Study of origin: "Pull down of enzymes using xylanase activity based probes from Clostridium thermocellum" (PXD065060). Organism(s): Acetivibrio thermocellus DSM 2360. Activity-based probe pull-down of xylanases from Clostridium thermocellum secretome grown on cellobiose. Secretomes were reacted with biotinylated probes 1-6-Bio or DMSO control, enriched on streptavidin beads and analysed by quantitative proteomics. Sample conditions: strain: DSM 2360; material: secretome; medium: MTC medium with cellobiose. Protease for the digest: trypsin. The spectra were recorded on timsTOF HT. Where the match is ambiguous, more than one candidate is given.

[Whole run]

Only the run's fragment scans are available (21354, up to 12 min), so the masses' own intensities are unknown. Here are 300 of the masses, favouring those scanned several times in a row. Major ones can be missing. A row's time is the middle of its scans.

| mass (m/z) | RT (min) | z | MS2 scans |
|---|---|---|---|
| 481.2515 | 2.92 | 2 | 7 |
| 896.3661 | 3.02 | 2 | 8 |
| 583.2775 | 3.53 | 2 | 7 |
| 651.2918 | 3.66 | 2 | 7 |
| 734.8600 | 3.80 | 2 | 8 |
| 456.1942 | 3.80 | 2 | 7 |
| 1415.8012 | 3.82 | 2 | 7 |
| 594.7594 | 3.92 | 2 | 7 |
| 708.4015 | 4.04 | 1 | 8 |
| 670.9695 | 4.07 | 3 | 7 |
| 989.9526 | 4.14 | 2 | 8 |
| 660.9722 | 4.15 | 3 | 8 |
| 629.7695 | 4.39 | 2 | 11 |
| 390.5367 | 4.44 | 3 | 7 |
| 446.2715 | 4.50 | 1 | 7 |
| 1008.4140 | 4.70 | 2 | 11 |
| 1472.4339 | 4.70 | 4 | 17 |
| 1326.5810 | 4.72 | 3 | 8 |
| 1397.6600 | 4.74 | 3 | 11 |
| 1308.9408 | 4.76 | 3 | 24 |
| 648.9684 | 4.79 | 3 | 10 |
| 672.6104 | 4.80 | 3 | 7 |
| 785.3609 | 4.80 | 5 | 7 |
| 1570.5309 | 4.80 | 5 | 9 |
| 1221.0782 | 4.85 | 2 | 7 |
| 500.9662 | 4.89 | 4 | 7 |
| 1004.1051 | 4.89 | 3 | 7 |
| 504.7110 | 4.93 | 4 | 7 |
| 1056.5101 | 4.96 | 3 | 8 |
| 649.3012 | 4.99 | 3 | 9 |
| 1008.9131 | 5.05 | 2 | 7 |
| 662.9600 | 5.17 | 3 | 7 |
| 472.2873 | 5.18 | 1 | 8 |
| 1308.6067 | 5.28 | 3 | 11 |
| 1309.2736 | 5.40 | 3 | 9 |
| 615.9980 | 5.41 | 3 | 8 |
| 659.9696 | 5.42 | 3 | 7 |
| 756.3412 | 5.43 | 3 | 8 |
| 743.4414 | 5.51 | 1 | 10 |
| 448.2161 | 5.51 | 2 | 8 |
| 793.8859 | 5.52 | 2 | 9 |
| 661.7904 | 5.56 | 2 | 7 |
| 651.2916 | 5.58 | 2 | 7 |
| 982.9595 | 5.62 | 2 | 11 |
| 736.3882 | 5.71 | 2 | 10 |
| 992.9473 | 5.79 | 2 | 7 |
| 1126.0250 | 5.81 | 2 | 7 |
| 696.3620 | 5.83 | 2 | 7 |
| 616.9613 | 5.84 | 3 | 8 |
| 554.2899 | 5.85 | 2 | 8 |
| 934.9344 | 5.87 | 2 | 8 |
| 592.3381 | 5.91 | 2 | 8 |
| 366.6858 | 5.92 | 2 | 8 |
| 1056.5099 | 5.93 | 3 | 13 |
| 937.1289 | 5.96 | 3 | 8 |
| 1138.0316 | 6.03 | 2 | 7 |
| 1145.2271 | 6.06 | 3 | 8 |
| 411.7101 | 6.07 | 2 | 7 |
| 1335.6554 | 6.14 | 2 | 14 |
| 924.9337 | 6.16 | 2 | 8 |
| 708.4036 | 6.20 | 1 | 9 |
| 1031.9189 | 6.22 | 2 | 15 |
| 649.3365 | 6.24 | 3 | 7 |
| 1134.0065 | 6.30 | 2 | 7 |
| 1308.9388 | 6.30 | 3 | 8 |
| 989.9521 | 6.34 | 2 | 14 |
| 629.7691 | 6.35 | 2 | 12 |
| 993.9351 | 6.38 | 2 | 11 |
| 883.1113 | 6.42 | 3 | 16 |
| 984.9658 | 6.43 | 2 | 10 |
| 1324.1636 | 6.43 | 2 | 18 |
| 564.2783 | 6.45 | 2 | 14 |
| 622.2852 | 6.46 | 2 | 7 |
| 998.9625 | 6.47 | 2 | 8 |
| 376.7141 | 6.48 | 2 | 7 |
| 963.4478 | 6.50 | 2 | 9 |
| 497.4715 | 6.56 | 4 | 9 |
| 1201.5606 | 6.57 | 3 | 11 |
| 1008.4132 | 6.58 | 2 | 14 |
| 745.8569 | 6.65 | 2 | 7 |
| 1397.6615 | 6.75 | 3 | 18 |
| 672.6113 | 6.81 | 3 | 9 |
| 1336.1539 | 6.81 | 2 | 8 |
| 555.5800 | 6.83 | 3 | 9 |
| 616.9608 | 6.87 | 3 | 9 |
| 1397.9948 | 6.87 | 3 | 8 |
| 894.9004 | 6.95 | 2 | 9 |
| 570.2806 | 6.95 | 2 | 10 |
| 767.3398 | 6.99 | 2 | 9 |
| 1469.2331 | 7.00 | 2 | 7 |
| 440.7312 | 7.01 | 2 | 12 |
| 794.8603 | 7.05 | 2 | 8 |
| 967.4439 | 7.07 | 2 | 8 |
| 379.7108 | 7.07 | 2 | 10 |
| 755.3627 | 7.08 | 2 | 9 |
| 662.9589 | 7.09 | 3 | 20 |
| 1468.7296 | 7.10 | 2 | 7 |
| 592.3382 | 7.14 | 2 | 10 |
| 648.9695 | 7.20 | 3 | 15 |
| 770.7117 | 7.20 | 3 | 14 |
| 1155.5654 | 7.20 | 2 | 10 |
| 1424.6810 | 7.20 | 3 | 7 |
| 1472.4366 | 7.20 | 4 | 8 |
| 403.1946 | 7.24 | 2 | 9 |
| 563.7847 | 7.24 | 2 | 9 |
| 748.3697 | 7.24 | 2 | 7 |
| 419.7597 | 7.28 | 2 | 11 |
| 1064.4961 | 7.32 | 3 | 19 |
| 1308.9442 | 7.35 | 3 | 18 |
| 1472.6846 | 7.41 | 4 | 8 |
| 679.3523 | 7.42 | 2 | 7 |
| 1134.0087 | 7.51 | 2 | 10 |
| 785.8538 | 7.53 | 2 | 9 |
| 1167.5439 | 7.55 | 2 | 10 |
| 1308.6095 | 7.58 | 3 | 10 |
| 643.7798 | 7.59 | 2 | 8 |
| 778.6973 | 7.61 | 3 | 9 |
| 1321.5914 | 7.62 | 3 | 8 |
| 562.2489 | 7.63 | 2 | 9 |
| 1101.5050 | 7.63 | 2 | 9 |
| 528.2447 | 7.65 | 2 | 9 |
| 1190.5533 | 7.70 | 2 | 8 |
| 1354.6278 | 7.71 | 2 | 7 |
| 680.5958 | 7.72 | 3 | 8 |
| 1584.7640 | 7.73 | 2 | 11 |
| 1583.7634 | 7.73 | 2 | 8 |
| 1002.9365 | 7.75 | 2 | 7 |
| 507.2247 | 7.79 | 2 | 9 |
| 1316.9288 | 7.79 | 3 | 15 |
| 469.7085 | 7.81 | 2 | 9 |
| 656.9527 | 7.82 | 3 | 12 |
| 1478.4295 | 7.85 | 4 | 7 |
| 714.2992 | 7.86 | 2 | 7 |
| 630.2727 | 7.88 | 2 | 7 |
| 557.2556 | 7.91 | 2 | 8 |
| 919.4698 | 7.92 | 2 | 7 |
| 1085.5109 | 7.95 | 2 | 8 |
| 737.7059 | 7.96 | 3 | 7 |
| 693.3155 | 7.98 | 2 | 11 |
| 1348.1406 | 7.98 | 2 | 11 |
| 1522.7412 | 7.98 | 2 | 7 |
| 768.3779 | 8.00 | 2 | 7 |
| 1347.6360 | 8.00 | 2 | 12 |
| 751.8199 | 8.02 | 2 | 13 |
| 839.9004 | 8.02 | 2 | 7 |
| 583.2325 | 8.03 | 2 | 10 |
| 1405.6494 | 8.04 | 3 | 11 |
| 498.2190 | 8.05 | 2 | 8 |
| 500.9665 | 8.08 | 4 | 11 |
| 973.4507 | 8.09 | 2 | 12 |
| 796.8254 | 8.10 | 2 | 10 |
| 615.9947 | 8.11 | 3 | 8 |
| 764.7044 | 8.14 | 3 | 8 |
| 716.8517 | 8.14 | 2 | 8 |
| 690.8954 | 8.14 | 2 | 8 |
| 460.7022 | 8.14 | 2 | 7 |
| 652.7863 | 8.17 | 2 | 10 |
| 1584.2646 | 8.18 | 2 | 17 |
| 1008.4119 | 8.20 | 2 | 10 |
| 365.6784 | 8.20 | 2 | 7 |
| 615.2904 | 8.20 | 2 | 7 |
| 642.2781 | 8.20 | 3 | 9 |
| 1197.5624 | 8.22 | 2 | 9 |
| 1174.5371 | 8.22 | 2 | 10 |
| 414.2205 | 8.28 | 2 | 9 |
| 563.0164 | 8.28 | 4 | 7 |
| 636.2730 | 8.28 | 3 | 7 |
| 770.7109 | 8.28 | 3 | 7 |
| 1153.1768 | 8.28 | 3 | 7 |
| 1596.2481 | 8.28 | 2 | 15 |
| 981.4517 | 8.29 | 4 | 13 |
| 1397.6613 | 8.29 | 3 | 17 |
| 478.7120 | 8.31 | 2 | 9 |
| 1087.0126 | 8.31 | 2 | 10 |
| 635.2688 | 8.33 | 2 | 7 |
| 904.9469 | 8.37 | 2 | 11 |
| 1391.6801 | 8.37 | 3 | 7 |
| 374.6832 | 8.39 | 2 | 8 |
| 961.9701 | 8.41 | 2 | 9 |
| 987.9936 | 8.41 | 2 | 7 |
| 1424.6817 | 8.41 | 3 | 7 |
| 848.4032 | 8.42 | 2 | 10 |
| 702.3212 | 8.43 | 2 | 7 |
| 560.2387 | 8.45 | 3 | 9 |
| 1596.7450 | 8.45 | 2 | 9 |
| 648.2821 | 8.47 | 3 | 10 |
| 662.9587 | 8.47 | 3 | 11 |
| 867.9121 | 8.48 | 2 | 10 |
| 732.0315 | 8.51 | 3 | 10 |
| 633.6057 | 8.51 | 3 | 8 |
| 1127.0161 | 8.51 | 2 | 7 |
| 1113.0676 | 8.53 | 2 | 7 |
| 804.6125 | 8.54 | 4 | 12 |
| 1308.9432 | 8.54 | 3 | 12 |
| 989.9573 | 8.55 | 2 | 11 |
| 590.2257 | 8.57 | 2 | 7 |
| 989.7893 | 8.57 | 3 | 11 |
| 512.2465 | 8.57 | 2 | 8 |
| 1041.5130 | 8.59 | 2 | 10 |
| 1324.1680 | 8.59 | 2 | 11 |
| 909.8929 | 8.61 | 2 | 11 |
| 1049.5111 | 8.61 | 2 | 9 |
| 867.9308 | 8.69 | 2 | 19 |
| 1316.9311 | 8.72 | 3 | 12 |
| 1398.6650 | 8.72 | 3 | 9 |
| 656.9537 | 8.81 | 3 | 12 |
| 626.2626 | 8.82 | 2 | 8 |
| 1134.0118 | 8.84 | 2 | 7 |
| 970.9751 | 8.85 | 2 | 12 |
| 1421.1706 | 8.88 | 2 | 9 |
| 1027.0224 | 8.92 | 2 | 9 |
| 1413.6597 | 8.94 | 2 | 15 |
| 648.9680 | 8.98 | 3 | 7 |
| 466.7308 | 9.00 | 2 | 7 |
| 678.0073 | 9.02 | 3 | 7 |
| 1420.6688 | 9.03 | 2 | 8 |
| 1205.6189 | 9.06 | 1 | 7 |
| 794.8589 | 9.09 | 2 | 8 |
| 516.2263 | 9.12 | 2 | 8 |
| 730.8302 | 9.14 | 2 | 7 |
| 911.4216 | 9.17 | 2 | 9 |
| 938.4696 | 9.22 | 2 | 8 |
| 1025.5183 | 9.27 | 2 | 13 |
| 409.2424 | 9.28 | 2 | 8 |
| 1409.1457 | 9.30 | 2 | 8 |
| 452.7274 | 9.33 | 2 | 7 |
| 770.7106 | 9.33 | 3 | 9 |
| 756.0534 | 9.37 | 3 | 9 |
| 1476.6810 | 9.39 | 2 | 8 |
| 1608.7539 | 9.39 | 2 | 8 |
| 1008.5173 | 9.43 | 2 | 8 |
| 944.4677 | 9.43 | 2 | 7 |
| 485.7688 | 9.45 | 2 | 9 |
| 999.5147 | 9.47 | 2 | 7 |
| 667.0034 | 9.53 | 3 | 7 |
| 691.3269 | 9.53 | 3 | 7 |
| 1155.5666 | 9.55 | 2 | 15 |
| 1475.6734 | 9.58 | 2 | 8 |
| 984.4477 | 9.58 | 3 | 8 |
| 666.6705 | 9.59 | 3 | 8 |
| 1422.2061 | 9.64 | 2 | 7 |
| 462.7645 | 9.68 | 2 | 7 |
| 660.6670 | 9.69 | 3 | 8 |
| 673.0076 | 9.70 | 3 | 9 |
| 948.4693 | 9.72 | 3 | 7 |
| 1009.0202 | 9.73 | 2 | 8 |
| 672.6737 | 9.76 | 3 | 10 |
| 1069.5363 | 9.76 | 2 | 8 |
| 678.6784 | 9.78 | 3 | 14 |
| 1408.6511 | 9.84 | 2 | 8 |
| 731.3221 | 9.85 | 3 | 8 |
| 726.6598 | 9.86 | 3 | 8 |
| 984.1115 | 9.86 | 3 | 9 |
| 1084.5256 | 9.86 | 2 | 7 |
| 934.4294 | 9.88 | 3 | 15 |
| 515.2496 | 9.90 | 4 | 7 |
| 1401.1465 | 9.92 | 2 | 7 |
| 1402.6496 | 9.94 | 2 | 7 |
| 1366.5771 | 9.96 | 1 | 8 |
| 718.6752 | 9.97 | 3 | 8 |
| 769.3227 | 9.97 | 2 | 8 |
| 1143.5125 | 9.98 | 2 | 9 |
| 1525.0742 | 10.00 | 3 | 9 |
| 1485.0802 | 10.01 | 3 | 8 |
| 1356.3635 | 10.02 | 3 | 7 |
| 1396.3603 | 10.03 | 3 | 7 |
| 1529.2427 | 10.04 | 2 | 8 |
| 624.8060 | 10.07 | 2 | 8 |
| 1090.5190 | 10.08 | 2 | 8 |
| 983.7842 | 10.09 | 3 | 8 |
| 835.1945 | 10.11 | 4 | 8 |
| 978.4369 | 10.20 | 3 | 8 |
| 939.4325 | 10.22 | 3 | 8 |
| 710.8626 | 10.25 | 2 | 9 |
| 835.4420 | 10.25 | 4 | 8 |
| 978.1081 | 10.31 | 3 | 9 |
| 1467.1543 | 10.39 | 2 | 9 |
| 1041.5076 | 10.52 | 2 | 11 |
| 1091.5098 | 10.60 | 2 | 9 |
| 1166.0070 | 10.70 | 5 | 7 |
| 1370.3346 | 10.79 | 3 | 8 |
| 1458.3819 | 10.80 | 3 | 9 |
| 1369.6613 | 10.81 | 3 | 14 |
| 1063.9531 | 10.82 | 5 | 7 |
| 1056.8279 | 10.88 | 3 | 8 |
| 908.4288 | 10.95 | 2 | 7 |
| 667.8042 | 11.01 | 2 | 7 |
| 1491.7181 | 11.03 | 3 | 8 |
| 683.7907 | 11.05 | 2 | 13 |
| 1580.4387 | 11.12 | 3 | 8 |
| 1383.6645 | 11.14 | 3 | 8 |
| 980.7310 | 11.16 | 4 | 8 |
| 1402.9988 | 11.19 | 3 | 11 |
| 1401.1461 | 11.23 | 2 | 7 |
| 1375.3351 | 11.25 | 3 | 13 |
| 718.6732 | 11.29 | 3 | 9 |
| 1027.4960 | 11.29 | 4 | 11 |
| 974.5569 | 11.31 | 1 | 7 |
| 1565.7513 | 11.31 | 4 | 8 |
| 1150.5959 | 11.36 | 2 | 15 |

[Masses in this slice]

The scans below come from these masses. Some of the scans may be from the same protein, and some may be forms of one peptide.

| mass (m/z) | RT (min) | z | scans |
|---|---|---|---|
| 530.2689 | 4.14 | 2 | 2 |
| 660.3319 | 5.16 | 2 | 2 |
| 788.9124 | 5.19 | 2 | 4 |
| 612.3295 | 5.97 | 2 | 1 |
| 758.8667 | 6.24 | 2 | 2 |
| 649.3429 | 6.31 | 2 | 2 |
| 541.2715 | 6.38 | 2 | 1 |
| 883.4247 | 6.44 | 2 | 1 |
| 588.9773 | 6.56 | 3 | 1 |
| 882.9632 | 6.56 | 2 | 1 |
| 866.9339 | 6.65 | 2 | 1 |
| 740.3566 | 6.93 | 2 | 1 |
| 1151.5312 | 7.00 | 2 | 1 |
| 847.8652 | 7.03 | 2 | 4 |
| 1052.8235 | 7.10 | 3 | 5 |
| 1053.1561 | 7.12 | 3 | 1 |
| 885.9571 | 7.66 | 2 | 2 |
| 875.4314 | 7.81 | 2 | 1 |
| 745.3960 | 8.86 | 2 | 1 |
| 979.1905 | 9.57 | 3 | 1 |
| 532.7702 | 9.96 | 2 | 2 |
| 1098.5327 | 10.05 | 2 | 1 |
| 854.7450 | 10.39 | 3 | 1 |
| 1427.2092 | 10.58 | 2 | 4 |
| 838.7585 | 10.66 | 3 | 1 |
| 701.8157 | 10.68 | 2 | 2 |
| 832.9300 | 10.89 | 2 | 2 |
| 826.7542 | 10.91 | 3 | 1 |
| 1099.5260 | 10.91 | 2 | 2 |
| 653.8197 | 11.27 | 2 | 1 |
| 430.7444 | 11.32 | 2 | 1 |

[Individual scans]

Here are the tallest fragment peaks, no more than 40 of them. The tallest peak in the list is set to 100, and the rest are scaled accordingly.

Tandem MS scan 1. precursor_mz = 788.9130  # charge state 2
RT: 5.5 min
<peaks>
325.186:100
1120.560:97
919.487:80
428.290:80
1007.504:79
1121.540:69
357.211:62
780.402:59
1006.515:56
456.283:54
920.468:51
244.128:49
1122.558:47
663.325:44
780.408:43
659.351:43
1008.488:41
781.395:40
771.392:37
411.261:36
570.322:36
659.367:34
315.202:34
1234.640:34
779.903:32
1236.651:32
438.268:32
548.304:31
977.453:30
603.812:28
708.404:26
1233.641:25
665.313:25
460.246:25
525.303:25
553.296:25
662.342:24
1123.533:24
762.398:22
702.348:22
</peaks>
Match: VGSVLNSGTVN(+0.98)NSSIK, high, 95%
From: Beta-xylanase (Cthe_0912, A3DDW7)
Matched peaks: 325.186 (b4-H2O), 1007.504 (y10), 1121.540 (y11), 357.211 (int. GSVL), 780.402 (p-NH3^2), 456.283 (b5), 920.468 (y9), 244.128 (b3), 663.325 (y6), 780.408 (p-H2O^2 13C), 570.322 (b6), 1234.640 (y12), 779.903 (p-H2O^2), 438.268 (b5-H2O), 548.304 (y5), 553.296 (b6-NH3), 762.398 (y7), 702.348 (y14-NH3^2)

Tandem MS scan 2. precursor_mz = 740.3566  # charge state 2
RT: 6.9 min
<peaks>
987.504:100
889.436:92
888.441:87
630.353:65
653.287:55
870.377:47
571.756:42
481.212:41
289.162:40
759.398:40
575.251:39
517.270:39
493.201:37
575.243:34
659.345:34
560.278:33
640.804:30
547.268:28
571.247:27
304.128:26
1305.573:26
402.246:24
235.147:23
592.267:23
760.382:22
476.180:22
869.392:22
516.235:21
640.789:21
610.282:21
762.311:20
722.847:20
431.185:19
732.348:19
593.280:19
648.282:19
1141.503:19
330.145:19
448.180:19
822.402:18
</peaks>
Match: GSANYVEELDINR, very high, 99%
From: Cellulosomal-scaffolding protein A (cipA, Q06851)
Matched peaks: 987.504 (y8), 888.441 (y7), 630.353 (y5), 289.162 (y2), 759.398 (y6), 517.270 (y4), 493.201 (b5), 575.243 (b6-NH3), 1305.573 (b12), 402.246 (y3), 592.267 (b6), 476.180 (b5-NH3), 330.145 (b4)

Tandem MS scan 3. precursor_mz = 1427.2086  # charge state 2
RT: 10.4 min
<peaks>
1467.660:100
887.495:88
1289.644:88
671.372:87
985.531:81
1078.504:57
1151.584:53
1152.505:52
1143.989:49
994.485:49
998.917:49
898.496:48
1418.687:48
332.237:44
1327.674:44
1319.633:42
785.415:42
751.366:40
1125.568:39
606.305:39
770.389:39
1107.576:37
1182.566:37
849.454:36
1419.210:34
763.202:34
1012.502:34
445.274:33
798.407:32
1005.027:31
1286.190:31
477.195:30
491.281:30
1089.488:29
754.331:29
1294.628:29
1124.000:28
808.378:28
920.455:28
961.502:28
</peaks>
Match: YITIDYGSVLSAENN(+0.98)GGISLNPENLAK, moderate, 65%; else YITIDYGSVLSAEN(+0.98)NGGISLNPENLAK, very low, 5%
From: Copper amine oxidase-like domain-containing protein (Cthe_1912, A3DGQ2), if the peptide is right
Matched peaks (best match): 671.372 (y6), 985.531 (y9), 994.485 (b9-H2O), 898.496 (y8), 1418.687 (p-NH3^2), 1327.674 (y13), 785.415 (y7), 751.366 (b6-H2O), 1125.568 (b10), 606.305 (b5), 1107.576 (b10-H2O), 1012.502 (b9), 445.274 (y4), 491.281 (b4), 808.378 (b7-H2O)

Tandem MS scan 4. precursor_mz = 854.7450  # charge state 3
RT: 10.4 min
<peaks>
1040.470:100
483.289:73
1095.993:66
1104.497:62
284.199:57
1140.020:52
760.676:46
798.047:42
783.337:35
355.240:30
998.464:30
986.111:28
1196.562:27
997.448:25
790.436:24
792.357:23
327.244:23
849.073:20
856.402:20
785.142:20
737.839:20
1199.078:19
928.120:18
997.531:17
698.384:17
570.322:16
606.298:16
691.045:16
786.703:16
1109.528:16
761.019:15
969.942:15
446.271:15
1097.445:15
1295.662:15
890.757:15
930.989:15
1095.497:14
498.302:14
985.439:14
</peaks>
Match: GLLAQSGADAIFAHIGYGENWEDK, high, 90%
From: Carbohydrate binding family 25 (Cthe_3163, A3DK79)
Matched peaks: 1040.470 (y19^2), 483.289 (b5), 1095.993 (y20-NH3^2), 1104.497 (y20^2), 284.199 (b3), 1140.020 (y21^2), 798.047 (y22^3), 355.240 (b4), 1196.562 (y22^2), 849.073 (p-NH3^3), 997.531 (b11), 698.384 (b8), 570.322 (b6), 1097.445 (y9), 1095.497 (y20-H2O^2)

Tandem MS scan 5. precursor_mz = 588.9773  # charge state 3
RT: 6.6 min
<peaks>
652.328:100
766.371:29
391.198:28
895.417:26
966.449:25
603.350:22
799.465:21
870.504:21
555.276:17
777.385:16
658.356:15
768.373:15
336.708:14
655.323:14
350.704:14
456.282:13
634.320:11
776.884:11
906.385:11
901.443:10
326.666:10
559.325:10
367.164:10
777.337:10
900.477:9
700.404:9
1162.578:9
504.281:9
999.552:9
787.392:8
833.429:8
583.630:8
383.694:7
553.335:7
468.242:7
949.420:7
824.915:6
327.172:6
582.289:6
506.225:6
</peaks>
Match: VIDKFPVAENPSSSFK, very high, 99%
From: Beta-xylanase (Cthe_0912, A3DDW7)
Matched peaks: 652.328 (y6), 766.371 (y7), 391.198 (int. DKF), 895.417 (y8), 966.449 (y9), 603.350 (b5), 799.465 (b7), 870.504 (b8), 555.276 (y5), 777.385 (y14^2 13C), 768.373 (y14-NH3^2), 655.323 (y12^2), 350.704 (b6^2), 456.282 (b4), 634.320 (y6-H2O), 776.884 (y14^2), 326.666 (y6^2), 700.404 (b6), 1162.578 (y11), 504.281 (int. IDKF), 999.552 (b9), 833.429 (y15^2), 383.694 (y7^2), 468.242 (y4), 949.420 (y9-NH3), 824.915 (y15-NH3^2), 506.225 (int. PSSSF)

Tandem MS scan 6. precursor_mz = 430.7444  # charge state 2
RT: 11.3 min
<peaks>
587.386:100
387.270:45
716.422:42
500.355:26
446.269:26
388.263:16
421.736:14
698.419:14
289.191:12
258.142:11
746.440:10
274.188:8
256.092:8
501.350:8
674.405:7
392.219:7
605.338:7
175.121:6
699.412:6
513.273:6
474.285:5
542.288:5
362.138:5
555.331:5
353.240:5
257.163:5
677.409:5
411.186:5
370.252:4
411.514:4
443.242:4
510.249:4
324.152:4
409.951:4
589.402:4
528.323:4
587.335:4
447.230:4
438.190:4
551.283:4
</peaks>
Match: GSESLLVR, very high, 99%
From: Beta-xylanase (Cthe_0912, A3DDW7)
Matched peaks: 587.386 (y5), 387.270 (y3), 716.422 (y6), 500.355 (y4), 421.736 (p-H2O^2), 698.419 (y6-H2O), 274.188 (y2), 256.092 (b3-H2O), 175.121 (y1), 699.412 (y6-NH3), 257.163 (y2-NH3)

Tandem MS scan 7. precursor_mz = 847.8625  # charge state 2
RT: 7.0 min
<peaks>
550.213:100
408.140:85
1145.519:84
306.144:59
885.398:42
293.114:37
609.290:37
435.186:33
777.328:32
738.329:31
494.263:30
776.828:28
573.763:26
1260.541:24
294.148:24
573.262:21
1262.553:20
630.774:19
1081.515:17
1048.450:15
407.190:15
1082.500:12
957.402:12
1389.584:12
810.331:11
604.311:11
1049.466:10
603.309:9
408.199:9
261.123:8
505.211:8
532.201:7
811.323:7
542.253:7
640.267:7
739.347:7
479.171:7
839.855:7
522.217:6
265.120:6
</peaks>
Match: AAYEDPYFEDSLM(+15.99)K, very high, 99%
From: Extracellular solute-binding protein family 1 (Cthe_1020, A3DE73)
Matched peaks: 550.213 (b5), 408.140 (int. YED), 1145.519 (y9), 306.144 (b3), 885.398 (y7), 293.114 (int. YE), 609.290 (y5), 435.186 (b4), 777.328 (y12^2 13C), 738.329 (y6), 494.263 (y4), 776.828 (y12^2), 573.763 (y9^2 13C), 1260.541 (y10), 294.148 (y2), 573.262 (y9^2), 630.774 (y10^2), 1081.515 (y9-CH4SO), 407.190 (a4), 957.402 (b8), 1389.584 (y11), 810.331 (b7), 261.123 (int. PY), 532.201 (b5-H2O), 522.217 (a5), 265.120 (int. YE-CO)

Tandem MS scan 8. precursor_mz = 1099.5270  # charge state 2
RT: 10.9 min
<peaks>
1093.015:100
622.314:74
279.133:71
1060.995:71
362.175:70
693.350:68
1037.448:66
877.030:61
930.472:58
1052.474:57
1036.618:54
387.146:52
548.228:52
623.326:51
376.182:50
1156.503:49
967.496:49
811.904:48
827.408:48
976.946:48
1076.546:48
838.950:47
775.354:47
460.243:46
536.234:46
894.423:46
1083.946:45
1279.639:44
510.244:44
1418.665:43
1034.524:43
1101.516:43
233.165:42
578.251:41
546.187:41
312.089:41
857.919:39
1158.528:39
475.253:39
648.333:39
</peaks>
Match: VFDFLASYVDGFTFEANQK, high, 90%
From: Copper amine oxidase-like domain-containing protein (Cthe_1912, A3DGQ2)
Matched peaks: 622.314 (b5), 362.175 (b3), 693.350 (b6), 1156.503 (y10), 460.243 (y4), 1418.665 (y12)

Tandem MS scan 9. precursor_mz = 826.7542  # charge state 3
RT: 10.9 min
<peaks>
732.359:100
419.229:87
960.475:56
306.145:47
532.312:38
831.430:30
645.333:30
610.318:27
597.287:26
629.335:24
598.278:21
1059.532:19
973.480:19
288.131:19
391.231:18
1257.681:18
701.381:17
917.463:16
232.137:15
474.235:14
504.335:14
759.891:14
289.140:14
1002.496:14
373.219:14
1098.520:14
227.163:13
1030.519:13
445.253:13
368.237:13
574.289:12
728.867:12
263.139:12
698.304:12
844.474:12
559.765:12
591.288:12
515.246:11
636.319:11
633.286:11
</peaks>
Match: GTFIIDPDGVIQYVEVSAENVGR, very high, 99%
From: Alkyl hydroperoxide reductase C (Cthe_1965, A3DGV4)
Matched peaks: 732.359 (y7), 419.229 (b4), 960.475 (y9), 306.145 (b3), 532.312 (b5), 831.430 (y8), 645.333 (y6), 610.318 (int. PDGVIQ), 629.335 (b6-H2O), 1059.532 (y10), 288.131 (b3-H2O), 391.231 (a4), 232.137 (y2), 1030.519 (y19^2), 445.253 (y4), 574.289 (y5), 263.139 (int. YV)

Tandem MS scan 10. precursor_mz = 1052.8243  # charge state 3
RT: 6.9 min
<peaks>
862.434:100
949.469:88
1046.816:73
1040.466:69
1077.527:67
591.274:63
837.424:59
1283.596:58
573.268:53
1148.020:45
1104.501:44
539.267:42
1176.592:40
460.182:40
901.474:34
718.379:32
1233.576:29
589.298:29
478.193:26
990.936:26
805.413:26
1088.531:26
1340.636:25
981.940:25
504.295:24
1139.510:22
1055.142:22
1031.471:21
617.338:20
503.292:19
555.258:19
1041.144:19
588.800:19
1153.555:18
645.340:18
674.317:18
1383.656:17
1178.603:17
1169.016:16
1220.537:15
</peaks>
Match: EFNSITC(+57.02)ENEMKPDATLVQSGSTNTNIR, very high, 99%
From: Beta-xylanase (Cthe_0912, A3DDW7)
Matched peaks: 862.434 (y8), 949.469 (y9), 1046.816 (p-H2O^3), 1040.466 (b18^2), 1077.527 (y10), 591.274 (b5), 837.424 (y16^2), 1283.596 (y23^2), 573.268 (b5-H2O), 1148.020 (b20^2), 1104.501 (b19^2), 539.267 (y10^2), 1176.592 (y11), 460.182 (b4-H2O), 901.474 (y17^2), 718.379 (y6), 478.193 (b4), 990.936 (b17^2), 805.413 (y7), 1088.531 (y20^2), 981.940 (b17-H2O^2), 1139.510 (b20-NH3^2), 1031.471 (b18-H2O^2), 617.338 (y5), 503.292 (y4), 588.800 (y11^2), 645.340 (y12^2), 674.317 (b6-H2O), 1383.656 (y25^2)

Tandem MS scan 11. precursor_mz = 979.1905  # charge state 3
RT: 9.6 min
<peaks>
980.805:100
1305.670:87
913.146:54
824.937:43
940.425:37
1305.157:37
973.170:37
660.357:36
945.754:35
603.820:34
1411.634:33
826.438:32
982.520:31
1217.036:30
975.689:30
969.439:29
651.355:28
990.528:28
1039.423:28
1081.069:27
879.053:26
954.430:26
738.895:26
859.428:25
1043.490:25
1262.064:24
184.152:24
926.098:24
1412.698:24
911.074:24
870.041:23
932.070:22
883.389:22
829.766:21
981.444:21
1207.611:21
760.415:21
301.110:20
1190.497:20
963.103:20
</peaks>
Match: VVKPFTDANPHITVEPTVVDWSAALTK, high, 90%
From: Extracellular solute-binding protein family 1 (Cthe_1020, A3DE73)
Matched peaks: 1305.670 (y24^2 13C), 913.146 (y25^3), 824.937 (b15^2), 1305.157 (y24^2), 973.170 (p-H2O^3), 660.357 (b12^2), 603.820 (b11^2), 982.520 (y18^2), 651.355 (b12-H2O^2), 990.528 (y9), 760.415 (b14^2)

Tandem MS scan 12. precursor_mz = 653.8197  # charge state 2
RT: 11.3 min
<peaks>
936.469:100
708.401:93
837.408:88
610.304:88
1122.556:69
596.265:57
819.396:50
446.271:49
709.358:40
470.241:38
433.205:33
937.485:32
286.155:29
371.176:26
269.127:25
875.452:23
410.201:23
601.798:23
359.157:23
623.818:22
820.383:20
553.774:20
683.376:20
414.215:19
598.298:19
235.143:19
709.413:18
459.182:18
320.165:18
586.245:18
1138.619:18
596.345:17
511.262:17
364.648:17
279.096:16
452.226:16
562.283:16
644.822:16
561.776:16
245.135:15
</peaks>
Match: SPWVQIYGDNK, very high, 99%
From: Beta-xylanase (Cthe_0912, A3DDW7)
Matched peaks: 936.469 (y8), 837.408 (y7), 610.304 (y10^2), 1122.556 (y9), 596.265 (y5), 819.396 (y7-H2O), 709.358 (y6), 470.241 (b4), 433.205 (y4), 286.155 (int. WV), 371.176 (b3), 410.201 (y7-H2O^2), 601.798 (y10-NH3^2), 359.157 (y3-NH3), 820.383 (y7-NH3), 414.215 (int. WVQ), 598.298 (b5), 511.262 (int. PWVQ), 452.226 (b4-H2O), 644.822 (p-H2O^2), 561.776 (y9^2)

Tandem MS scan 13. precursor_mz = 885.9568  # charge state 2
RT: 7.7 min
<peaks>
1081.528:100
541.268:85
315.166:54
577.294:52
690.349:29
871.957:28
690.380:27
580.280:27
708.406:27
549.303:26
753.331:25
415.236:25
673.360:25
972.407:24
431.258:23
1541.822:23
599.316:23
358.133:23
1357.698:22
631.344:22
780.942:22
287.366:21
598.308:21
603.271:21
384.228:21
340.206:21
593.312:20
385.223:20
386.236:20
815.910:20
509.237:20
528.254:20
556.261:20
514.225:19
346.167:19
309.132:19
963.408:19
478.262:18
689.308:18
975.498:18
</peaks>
Match: SLNVYLPYGYDPNKK, high, 90%
From: Beta-xylanase (Cthe_0912, A3DDW7)
Matched peaks: 1081.528 (y9), 541.268 (y9^2), 315.166 (b3), 577.294 (b5), 690.380 (b6), 549.303 (a5), 673.360 (b6-NH3)

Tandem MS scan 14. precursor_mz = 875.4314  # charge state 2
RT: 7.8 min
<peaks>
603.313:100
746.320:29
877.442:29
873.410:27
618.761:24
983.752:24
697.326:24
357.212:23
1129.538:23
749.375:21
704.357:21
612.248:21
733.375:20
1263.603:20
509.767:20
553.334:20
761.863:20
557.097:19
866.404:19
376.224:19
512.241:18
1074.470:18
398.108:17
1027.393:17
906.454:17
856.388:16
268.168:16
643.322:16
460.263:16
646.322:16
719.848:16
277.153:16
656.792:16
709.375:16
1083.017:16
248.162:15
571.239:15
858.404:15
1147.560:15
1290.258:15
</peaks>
Match: ATLAMDGNVDMQGLSVK, low, 60%
From: Copper amine oxidase-like domain-containing protein (Cthe_1912, A3DGQ2), if the peptide is right
Matched peaks: 877.442 (y8), 873.410 (b9), 697.326 (y13^2), 357.212 (b4), 856.388 (b9-NH3), 268.168 (b3-H2O)

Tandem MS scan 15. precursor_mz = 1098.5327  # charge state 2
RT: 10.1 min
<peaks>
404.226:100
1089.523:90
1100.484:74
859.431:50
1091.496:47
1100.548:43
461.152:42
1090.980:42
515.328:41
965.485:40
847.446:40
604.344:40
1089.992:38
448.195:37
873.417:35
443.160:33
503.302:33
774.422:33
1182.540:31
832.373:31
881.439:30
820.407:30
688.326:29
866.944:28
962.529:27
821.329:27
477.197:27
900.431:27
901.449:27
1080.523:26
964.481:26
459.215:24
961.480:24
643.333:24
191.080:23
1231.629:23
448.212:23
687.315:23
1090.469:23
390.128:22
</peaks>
Match: no reliable match

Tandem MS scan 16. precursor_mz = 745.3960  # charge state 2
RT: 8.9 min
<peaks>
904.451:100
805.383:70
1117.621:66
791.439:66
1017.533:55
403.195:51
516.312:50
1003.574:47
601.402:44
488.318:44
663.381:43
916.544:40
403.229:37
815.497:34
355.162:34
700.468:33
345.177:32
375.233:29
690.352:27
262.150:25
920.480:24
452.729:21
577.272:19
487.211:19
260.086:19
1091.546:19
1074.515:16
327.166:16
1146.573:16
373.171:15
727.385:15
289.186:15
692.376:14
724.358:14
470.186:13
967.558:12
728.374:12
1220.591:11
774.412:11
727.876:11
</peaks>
Match: N(+0.98)GSINSTDVLLLSR, high, 95%
From: Beta-xylanase (Cthe_0912, A3DDW7)
Matched peaks: 1117.621 (y10), 1003.574 (y9), 601.402 (y5), 488.318 (y4), 916.544 (y8), 815.497 (y7), 355.162 (b4-H2O), 700.468 (y6), 345.177 (a4), 375.233 (y3), 262.150 (y2), 487.211 (b5), 260.086 (b3), 373.171 (b4), 470.186 (b5-NH3)

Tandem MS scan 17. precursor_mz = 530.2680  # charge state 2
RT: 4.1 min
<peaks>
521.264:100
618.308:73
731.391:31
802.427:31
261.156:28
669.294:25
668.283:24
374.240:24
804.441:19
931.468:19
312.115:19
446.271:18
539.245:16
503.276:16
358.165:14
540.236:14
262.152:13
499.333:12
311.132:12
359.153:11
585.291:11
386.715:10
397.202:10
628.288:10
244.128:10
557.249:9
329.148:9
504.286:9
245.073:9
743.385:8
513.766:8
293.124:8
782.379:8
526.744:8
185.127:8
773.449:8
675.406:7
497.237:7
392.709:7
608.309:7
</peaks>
Match: QEALDEINK, very high, 99%
From: Copper amine oxidase-like domain-containing protein (Cthe_1912, A3DGQ2)
Matched peaks: 521.264 (p-H2O^2), 618.308 (y5), 731.391 (y6), 802.427 (y7), 261.156 (y2), 668.283 (b6-H2O), 374.240 (y3), 931.468 (y8), 312.115 (b3-NH3), 539.245 (b5-H2O), 503.276 (y4), 540.236 (b5-NH3), 311.132 (b3-H2O), 244.128 (y2-NH3), 557.249 (b5), 329.148 (b3), 185.127 (int. AL), 392.709 (y7-H2O^2)

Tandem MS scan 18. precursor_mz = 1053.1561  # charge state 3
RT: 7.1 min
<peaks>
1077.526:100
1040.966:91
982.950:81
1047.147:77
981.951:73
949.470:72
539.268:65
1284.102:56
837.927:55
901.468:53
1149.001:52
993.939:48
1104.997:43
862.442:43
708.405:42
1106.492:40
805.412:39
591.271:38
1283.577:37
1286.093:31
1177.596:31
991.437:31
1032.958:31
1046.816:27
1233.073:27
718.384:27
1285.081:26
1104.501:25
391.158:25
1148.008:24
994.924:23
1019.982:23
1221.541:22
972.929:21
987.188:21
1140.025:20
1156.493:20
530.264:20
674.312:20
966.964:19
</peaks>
Match: EFNSITC(+57.02)ENEMKPDATLVQSGSTNTNIR at M+1, moderate, 75%; else EFNSITC(+57.02)EN(+0.98)EMKPDATLVQSGSTNTNIR, very low, 5%
From: Beta-xylanase (Cthe_0912, A3DDW7)
Matched peaks (best match): 1077.526 (y10), 1047.147 (p-NH3^3), 981.951 (b17-H2O^2), 949.470 (y9), 539.268 (y10^2), 901.468 (y17^2), 1104.997 (b19^2 13C), 862.442 (y8), 805.412 (y7), 591.271 (b5), 1283.577 (y23^2), 1046.816 (p-H2O^3), 1233.073 (y22^2), 718.384 (y6), 1104.501 (b19^2), 391.158 (b3), 1148.008 (b20^2), 530.264 (y10-H2O^2), 674.312 (b6-H2O)

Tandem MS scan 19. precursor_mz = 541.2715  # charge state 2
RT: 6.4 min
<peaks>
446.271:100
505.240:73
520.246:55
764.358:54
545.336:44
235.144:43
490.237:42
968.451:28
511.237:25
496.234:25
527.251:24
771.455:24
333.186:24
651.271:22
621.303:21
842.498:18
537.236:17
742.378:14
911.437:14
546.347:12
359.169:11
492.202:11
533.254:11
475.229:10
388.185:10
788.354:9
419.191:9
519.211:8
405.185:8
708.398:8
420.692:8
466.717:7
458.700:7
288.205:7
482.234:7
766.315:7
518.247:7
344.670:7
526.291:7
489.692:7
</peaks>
Match: LGFLNC(+57.02)ETK, very high, 99%
From: Carbohydrate-binding CenC domain protein (Cthe_2805, A3DJ75)
Matched peaks: 764.358 (y6), 968.451 (y8), 651.271 (y5), 537.236 (y4), 911.437 (y7)

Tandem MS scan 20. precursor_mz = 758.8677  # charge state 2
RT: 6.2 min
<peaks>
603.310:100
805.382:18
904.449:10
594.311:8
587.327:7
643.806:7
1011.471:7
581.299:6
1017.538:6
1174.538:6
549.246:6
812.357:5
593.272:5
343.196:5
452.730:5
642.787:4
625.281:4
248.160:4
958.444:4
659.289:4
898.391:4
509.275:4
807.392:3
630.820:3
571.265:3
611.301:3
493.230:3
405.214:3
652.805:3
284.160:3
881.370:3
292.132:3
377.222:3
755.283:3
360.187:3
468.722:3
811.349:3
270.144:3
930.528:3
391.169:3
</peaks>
Match: TIQYLSSNDFSNK, high, 90%
From: Carbohydrate-binding CenC domain protein (Cthe_2805, A3DJ75)
Matched peaks: 1011.471 (y9), 1174.538 (y10), 343.196 (b3), 642.787 (y11-H2O^2), 898.391 (y8), 881.370 (y8-NH3), 811.349 (y7)

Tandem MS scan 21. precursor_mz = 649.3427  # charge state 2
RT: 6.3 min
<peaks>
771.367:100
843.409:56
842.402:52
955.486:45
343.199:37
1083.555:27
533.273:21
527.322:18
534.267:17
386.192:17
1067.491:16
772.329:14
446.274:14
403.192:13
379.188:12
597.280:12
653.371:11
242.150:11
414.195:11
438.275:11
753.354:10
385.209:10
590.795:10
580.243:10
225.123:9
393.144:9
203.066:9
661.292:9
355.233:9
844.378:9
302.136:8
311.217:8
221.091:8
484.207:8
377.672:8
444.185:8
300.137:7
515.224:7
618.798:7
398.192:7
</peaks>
Match: TLQLAPNSYYK, high, 90%
From: Carbohydrate-binding CenC domain protein (Cthe_2805, A3DJ75)
Matched peaks: 771.367 (y6), 843.409 (y7 13C), 842.402 (y7), 955.486 (y8), 343.199 (b3), 1083.555 (y9), 533.273 (y9-H2O^2), 527.322 (b5), 386.192 (y6^2), 242.150 (int. LQ), 438.275 (b4-H2O), 753.354 (y6-H2O), 355.233 (int. LQL), 377.672 (y6-NH3^2)

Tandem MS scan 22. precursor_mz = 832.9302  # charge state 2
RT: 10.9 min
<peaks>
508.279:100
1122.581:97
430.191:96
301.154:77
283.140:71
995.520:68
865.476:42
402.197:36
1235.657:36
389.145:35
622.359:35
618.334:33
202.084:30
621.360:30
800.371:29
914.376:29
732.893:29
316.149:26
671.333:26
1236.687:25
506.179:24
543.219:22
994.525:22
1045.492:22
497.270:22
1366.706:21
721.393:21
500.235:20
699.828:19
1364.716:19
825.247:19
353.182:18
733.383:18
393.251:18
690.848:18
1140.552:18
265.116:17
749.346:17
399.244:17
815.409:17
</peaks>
Match: NSVELQEMLLDFVK, very high, 99%
From: Copper amine oxidase-like domain-containing protein (Cthe_1912, A3DGQ2)
Matched peaks: 508.279 (y4), 1122.581 (y9), 430.191 (b4), 301.154 (b3), 283.140 (b3-H2O), 865.476 (y7), 402.197 (a4), 1235.657 (y10), 389.145 (int. QEM), 618.334 (y10^2), 202.084 (b2), 621.360 (y5), 800.371 (b7), 914.376 (b8-NH3), 316.149 (int. SVE), 671.333 (b6), 994.525 (y8), 500.235 (int. ELQE), 1364.716 (y11), 393.251 (y3), 1140.552 (b10-NH3)

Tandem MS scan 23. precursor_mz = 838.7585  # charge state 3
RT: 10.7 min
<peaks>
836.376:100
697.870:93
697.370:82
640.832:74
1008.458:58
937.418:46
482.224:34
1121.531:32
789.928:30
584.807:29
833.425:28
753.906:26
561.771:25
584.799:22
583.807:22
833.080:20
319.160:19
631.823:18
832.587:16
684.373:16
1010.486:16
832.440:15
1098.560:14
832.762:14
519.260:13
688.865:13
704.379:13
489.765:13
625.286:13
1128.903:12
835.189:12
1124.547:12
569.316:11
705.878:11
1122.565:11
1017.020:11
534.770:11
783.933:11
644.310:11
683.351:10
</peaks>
Match: TSHDAIEVSLINLIATPEQYDGK, high, 90%
From: Uncharacterized protein (Cthe_1372, A3DF75)
Matched peaks: 836.376 (y7), 697.870 (b13^2 13C), 697.370 (b13^2), 640.832 (b12^2), 1008.458 (y9), 937.418 (y8), 482.224 (y4), 1121.531 (y10), 753.906 (b14^2), 583.807 (b11^2), 833.080 (p-NH3^3), 319.160 (y3), 631.823 (b12-H2O^2), 1098.560 (b20^2), 832.762 (p-H2O^3), 688.865 (b13-NH3^2), 625.286 (b6), 1017.020 (b19^2)

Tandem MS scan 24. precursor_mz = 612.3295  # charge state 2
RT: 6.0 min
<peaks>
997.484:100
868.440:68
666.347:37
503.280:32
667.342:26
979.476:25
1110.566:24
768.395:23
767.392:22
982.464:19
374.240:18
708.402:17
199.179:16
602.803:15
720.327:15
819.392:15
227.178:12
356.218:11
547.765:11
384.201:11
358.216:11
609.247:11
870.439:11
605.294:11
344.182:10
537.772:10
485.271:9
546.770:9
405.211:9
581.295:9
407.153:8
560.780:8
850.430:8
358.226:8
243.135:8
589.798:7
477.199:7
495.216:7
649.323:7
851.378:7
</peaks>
Match: LLETTYENLK, very high, 99%
From: Uncharacterized protein (Cthe_1372, A3DF75)
Matched peaks: 997.484 (y8), 868.440 (y7), 666.347 (y5), 503.280 (y4), 979.476 (y8-H2O), 1110.566 (y9), 767.392 (y6), 374.240 (y3), 199.179 (a2), 227.178 (b2), 356.218 (b3), 384.201 (y6^2), 344.182 (int. LET), 485.271 (y4-H2O), 407.153 (int. YEN), 850.430 (b7), 243.135 (int. LE), 649.323 (y5-NH3)

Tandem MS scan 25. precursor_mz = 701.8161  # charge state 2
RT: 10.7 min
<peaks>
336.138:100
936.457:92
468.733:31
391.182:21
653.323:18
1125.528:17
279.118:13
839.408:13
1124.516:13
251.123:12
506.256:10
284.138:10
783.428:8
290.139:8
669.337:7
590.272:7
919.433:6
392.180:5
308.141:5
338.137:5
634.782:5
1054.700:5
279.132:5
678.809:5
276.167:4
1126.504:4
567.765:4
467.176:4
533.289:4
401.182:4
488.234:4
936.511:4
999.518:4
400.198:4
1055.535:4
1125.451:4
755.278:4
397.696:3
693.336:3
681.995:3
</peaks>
Match: MFGMPWFTETR, very high, 99%
From: Extracellular solute-binding protein family 1 (Cthe_1020, A3DE73)
Matched peaks: 336.138 (b3), 936.457 (y7), 468.733 (y7^2), 653.323 (y5), 1125.528 (y9 13C), 279.118 (b2), 839.408 (y6), 1124.516 (y9), 251.123 (a2), 506.256 (y4), 284.138 (int. PW), 919.433 (y7-NH3), 308.141 (a3), 276.167 (y2), 467.176 (b4)

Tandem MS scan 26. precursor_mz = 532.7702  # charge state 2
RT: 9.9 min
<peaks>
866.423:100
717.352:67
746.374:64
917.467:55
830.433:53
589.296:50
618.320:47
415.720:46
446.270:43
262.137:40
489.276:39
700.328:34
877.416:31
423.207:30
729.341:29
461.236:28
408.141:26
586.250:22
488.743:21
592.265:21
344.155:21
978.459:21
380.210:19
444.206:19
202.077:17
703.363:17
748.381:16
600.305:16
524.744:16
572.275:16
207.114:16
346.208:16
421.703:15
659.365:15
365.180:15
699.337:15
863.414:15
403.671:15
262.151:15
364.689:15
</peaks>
Match: FSLQQQADK, very high, 99%
From: Beta-xylanase (Cthe_0912, A3DDW7)
Matched peaks: 717.352 (y6), 917.467 (y8), 830.433 (y7), 589.296 (y5), 415.720 (y7^2), 262.137 (y2), 700.328 (y6-NH3), 461.236 (y4), 444.206 (y4-NH3), 572.275 (y5-NH3), 207.114 (a2), 699.337 (y6-H2O)

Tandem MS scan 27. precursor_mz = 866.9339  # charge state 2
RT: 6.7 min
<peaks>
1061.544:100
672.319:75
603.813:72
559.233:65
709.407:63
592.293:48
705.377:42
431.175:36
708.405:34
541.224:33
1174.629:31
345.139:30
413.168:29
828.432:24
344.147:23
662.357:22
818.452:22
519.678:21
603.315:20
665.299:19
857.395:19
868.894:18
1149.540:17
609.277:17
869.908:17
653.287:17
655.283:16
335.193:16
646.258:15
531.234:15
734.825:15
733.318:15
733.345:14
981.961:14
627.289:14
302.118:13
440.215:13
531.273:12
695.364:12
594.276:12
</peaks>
Match: DVESQIN(+0.98)QILQETSK, moderate, 75%; else DVESQINQ(+0.98)ILQETSK, very low, 25%
From: Extracellular solute-binding protein family 1 (Cthe_1020, A3DE73)
Matched peaks (best match): 1061.544 (y9), 672.319 (b6), 559.233 (b5), 592.293 (y5), 705.377 (y6), 431.175 (b4), 541.224 (b5-H2O), 1174.629 (y10), 345.139 (int. ESQ), 413.168 (b4-H2O), 344.147 (b3), 818.452 (y7), 655.283 (b6-NH3), 335.193 (y3), 531.273 (y9^2), 695.364 (y12^2)

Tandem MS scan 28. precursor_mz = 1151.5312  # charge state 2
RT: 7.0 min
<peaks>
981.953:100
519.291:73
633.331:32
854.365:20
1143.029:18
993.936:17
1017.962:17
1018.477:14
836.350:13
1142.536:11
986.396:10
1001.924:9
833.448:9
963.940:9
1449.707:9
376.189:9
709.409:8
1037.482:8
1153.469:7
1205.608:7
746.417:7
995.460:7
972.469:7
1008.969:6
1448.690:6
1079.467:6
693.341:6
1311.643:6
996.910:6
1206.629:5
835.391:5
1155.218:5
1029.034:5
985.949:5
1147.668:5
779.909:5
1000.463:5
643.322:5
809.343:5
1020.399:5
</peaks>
Match: VEFYNSNPSDTTNSINPQFK, high, 90%
From: Cellulosomal-scaffolding protein A (cipA, Q06851)
Matched peaks: 519.291 (y4), 633.331 (y5), 854.365 (b7), 1143.029 (p-NH3^2), 836.350 (b7-H2O), 1142.536 (p-H2O^2), 833.448 (y7), 963.940 (y17^2), 376.189 (b3), 1037.482 (y18^2), 1153.469 (b10), 746.417 (y6), 1448.690 (y13)

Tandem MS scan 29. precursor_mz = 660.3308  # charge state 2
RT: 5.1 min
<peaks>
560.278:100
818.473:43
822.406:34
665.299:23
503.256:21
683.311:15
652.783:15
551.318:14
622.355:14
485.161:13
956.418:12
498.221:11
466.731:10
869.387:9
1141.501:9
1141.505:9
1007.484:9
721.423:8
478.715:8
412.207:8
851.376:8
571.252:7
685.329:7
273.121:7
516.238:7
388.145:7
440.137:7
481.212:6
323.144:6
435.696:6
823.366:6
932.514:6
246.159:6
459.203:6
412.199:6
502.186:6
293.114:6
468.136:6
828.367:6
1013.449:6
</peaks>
Match: SANDNPVAYQLK, very high, 99%
From: Carbohydrate-binding CenC domain protein (Cthe_2805, A3DJ75)
Matched peaks: 818.473 (y7), 551.318 (y4), 622.355 (y5), 485.161 (b5-NH3), 721.423 (y6), 273.121 (b3), 388.145 (b4), 932.514 (y8), 502.186 (b5)

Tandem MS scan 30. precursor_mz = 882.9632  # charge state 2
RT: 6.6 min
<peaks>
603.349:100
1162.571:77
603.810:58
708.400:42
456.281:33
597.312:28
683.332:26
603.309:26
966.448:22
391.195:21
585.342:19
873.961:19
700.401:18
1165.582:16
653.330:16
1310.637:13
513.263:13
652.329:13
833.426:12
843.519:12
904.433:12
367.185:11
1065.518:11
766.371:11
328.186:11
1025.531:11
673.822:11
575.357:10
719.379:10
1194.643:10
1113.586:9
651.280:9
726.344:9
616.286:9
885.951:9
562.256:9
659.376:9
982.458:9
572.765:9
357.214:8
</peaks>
Same neutral mass as scan 5, at another charge and at about the same time. Recurring here: scan 5's b4, b5, b6, y6, y7, y9, y11 and y15^2.
Match: VIDKFPVAENPSSSFK, very high, 99%
From: Beta-xylanase (Cthe_0912, A3DDW7)
Matched peaks: 603.349 (b5), 1162.571 (y11), 456.281 (b4), 597.312 (b11-NH3^2), 966.448 (y9), 391.195 (int. DKF), 585.342 (b5-H2O), 873.961 (p-H2O^2), 700.401 (b6), 652.329 (y6), 833.426 (y15^2), 1065.518 (y10), 766.371 (y7), 328.186 (b3), 575.357 (a5), 1113.586 (b10), 357.214 (int. IDK)

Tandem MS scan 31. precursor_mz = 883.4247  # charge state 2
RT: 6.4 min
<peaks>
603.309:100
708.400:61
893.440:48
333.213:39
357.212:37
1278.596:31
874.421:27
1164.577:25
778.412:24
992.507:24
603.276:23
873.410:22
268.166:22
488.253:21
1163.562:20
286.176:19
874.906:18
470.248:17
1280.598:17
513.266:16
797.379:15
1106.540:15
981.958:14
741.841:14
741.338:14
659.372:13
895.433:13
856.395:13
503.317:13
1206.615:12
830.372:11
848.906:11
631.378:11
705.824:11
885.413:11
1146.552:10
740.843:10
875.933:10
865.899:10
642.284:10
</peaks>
Match: ATLAMDGNVDM(+15.99)QGLSVK, very high, 99%
From: Copper amine oxidase-like domain-containing protein (Cthe_1912, A3DGQ2)
Matched peaks: 893.440 (y8), 333.213 (y3), 357.212 (b4), 1278.596 (y12), 874.421 (p-H2O^2), 778.412 (y7), 992.507 (y9), 603.276 (b6), 873.410 (b9), 268.166 (b3-H2O), 488.253 (b5), 1163.562 (y11), 286.176 (b3), 874.906 (p-NH3^2), 470.248 (b5-H2O), 797.379 (y15^2), 1106.540 (y10), 741.841 (y14^2 13C2), 741.338 (y14^2 13C), 856.395 (b9-NH3), 503.317 (y5), 631.378 (y6), 1146.552 (y11-NH3), 740.843 (y14^2), 642.284 (b7-H2O)

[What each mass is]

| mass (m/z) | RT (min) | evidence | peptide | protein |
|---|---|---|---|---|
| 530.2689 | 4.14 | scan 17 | QEALDEINK | Copper amine oxidase-like domain-containing protein (A3DGQ2) |
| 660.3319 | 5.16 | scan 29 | SANDNPVAYQLK | Carbohydrate-binding CenC domain protein (A3DJ75) |
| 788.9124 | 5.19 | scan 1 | VGSVLNSGTVN(+0.98)NSSIK | Beta-xylanase (A3DDW7) |
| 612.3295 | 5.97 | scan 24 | LLETTYENLK | Uncharacterized protein (A3DF75) |
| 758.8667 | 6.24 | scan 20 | TIQYLSSNDFSNK | Carbohydrate-binding CenC domain protein (A3DJ75) |
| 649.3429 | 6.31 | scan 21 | TLQLAPNSYYK | Carbohydrate-binding CenC domain protein (A3DJ75) |
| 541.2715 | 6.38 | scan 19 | LGFLNC(+57.02)ETK | Carbohydrate-binding CenC domain protein (A3DJ75) |
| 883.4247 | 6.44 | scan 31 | ATLAMDGNVDM(+15.99)QGLSVK | Copper amine oxidase-like domain-containing protein (A3DGQ2) |
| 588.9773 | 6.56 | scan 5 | VIDKFPVAENPSSSFK | Beta-xylanase (A3DDW7) |
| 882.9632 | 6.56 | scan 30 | VIDKFPVAENPSSSFK | Beta-xylanase (A3DDW7) |
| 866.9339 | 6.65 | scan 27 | DVESQIN(+0.98)QILQETSK (site uncertain) | Extracellular solute-binding protein family 1 (A3DE73) |
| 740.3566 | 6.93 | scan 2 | GSANYVEELDINR | cipA |
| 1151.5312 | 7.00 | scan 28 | VEFYNSNPSDTTNSINPQFK | cipA |
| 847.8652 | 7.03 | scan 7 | AAYEDPYFEDSLM(+15.99)K | Extracellular solute-binding protein family 1 (A3DE73) |
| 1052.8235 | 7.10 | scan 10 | EFNSITC(+57.02)ENEMKPDATLVQSGSTNTNIR | Beta-xylanase (A3DDW7) |
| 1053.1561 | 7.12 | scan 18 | EFNSITC(+57.02)ENEMKPDATLVQSGSTNTNIR at M+1 (modification uncertain) | Beta-xylanase (A3DDW7) |
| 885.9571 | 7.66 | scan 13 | SLNVYLPYGYDPNKK | Beta-xylanase (A3DDW7) |
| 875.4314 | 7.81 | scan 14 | ATLAMDGNVDMQGLSVK (uncertain) | Copper amine oxidase-like domain-containing protein (A3DGQ2), if the peptide is right |
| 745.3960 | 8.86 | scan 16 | N(+0.98)GSINSTDVLLLSR | Beta-xylanase (A3DDW7) |
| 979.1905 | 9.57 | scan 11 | VVKPFTDANPHITVEPTVVDWSAALTK | Extracellular solute-binding protein family 1 (A3DE73) |
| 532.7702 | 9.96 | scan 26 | FSLQQQADK | Beta-xylanase (A3DDW7) |
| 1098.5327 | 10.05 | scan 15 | unlabelled | - |
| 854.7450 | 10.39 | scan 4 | GLLAQSGADAIFAHIGYGENWEDK | Carbohydrate binding family 25 (A3DK79) |
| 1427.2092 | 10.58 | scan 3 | YITIDYGSVLSAENN(+0.98)GGISLNPENLAK (uncertain) | Copper amine oxidase-like domain-containing protein (A3DGQ2), if the peptide is right |
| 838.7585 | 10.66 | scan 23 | TSHDAIEVSLINLIATPEQYDGK | Uncharacterized protein (A3DF75) |
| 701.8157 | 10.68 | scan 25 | MFGMPWFTETR | Extracellular solute-binding protein family 1 (A3DE73) |
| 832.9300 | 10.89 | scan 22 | NSVELQEMLLDFVK | Copper amine oxidase-like domain-containing protein (A3DGQ2) |
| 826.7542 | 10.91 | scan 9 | GTFIIDPDGVIQYVEVSAENVGR | Alkyl hydroperoxide reductase C (A3DGV4) |
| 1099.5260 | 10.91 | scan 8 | VFDFLASYVDGFTFEANQK | Copper amine oxidase-like domain-containing protein (A3DGQ2) |
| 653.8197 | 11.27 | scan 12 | SPWVQIYGDNK | Beta-xylanase (A3DDW7) |
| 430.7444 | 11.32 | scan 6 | GSESLLVR | Beta-xylanase (A3DDW7) |

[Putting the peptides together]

- Scans 1, 5, 6, 10, 12, 13, 16, 18, 26 and 30: 8 peptides of Beta-xylanase (Cthe_0912, A3DDW7). These scans cover residues 205-220, 226-253, 362-372, 470-478, 598-605, 772-785, 790-805 and 842-856 of its 1077 residues.
- Scans 2 and 28: 2 peptides of Cellulosomal-scaffolding protein A (cipA, Q06851). These scans cover residues 371-390 and 1815-1827 of its 1853 residues.
- Scans 7, 11, 25 and 27: 4 peptides of Extracellular solute-binding protein family 1 (Cthe_1020, A3DE73). These scans cover residues 70-96, 155-165, 377-390 and 445-459 of its 459 residues.
- Scans 8, 17, 22 and 31: 4 peptides of Copper amine oxidase-like domain-containing protein (Cthe_1912, A3DGQ2). These scans cover residues 66-84, 94-110, 178-191 and 270-278 of its 535 residues. Scans 3 and 14 may belong here too.
- Scans 19, 20, 21 and 29: 4 peptides of Carbohydrate-binding CenC domain protein (Cthe_2805, A3DJ75). These scans cover residues 98-108, 174-182, 277-288 and 402-414 of its 460 residues.
- Scans 23 and 24: 2 peptides of Uncharacterized protein (Cthe_1372, A3DF75). These scans cover residues 42-64 and 105-114 of its 152 residues.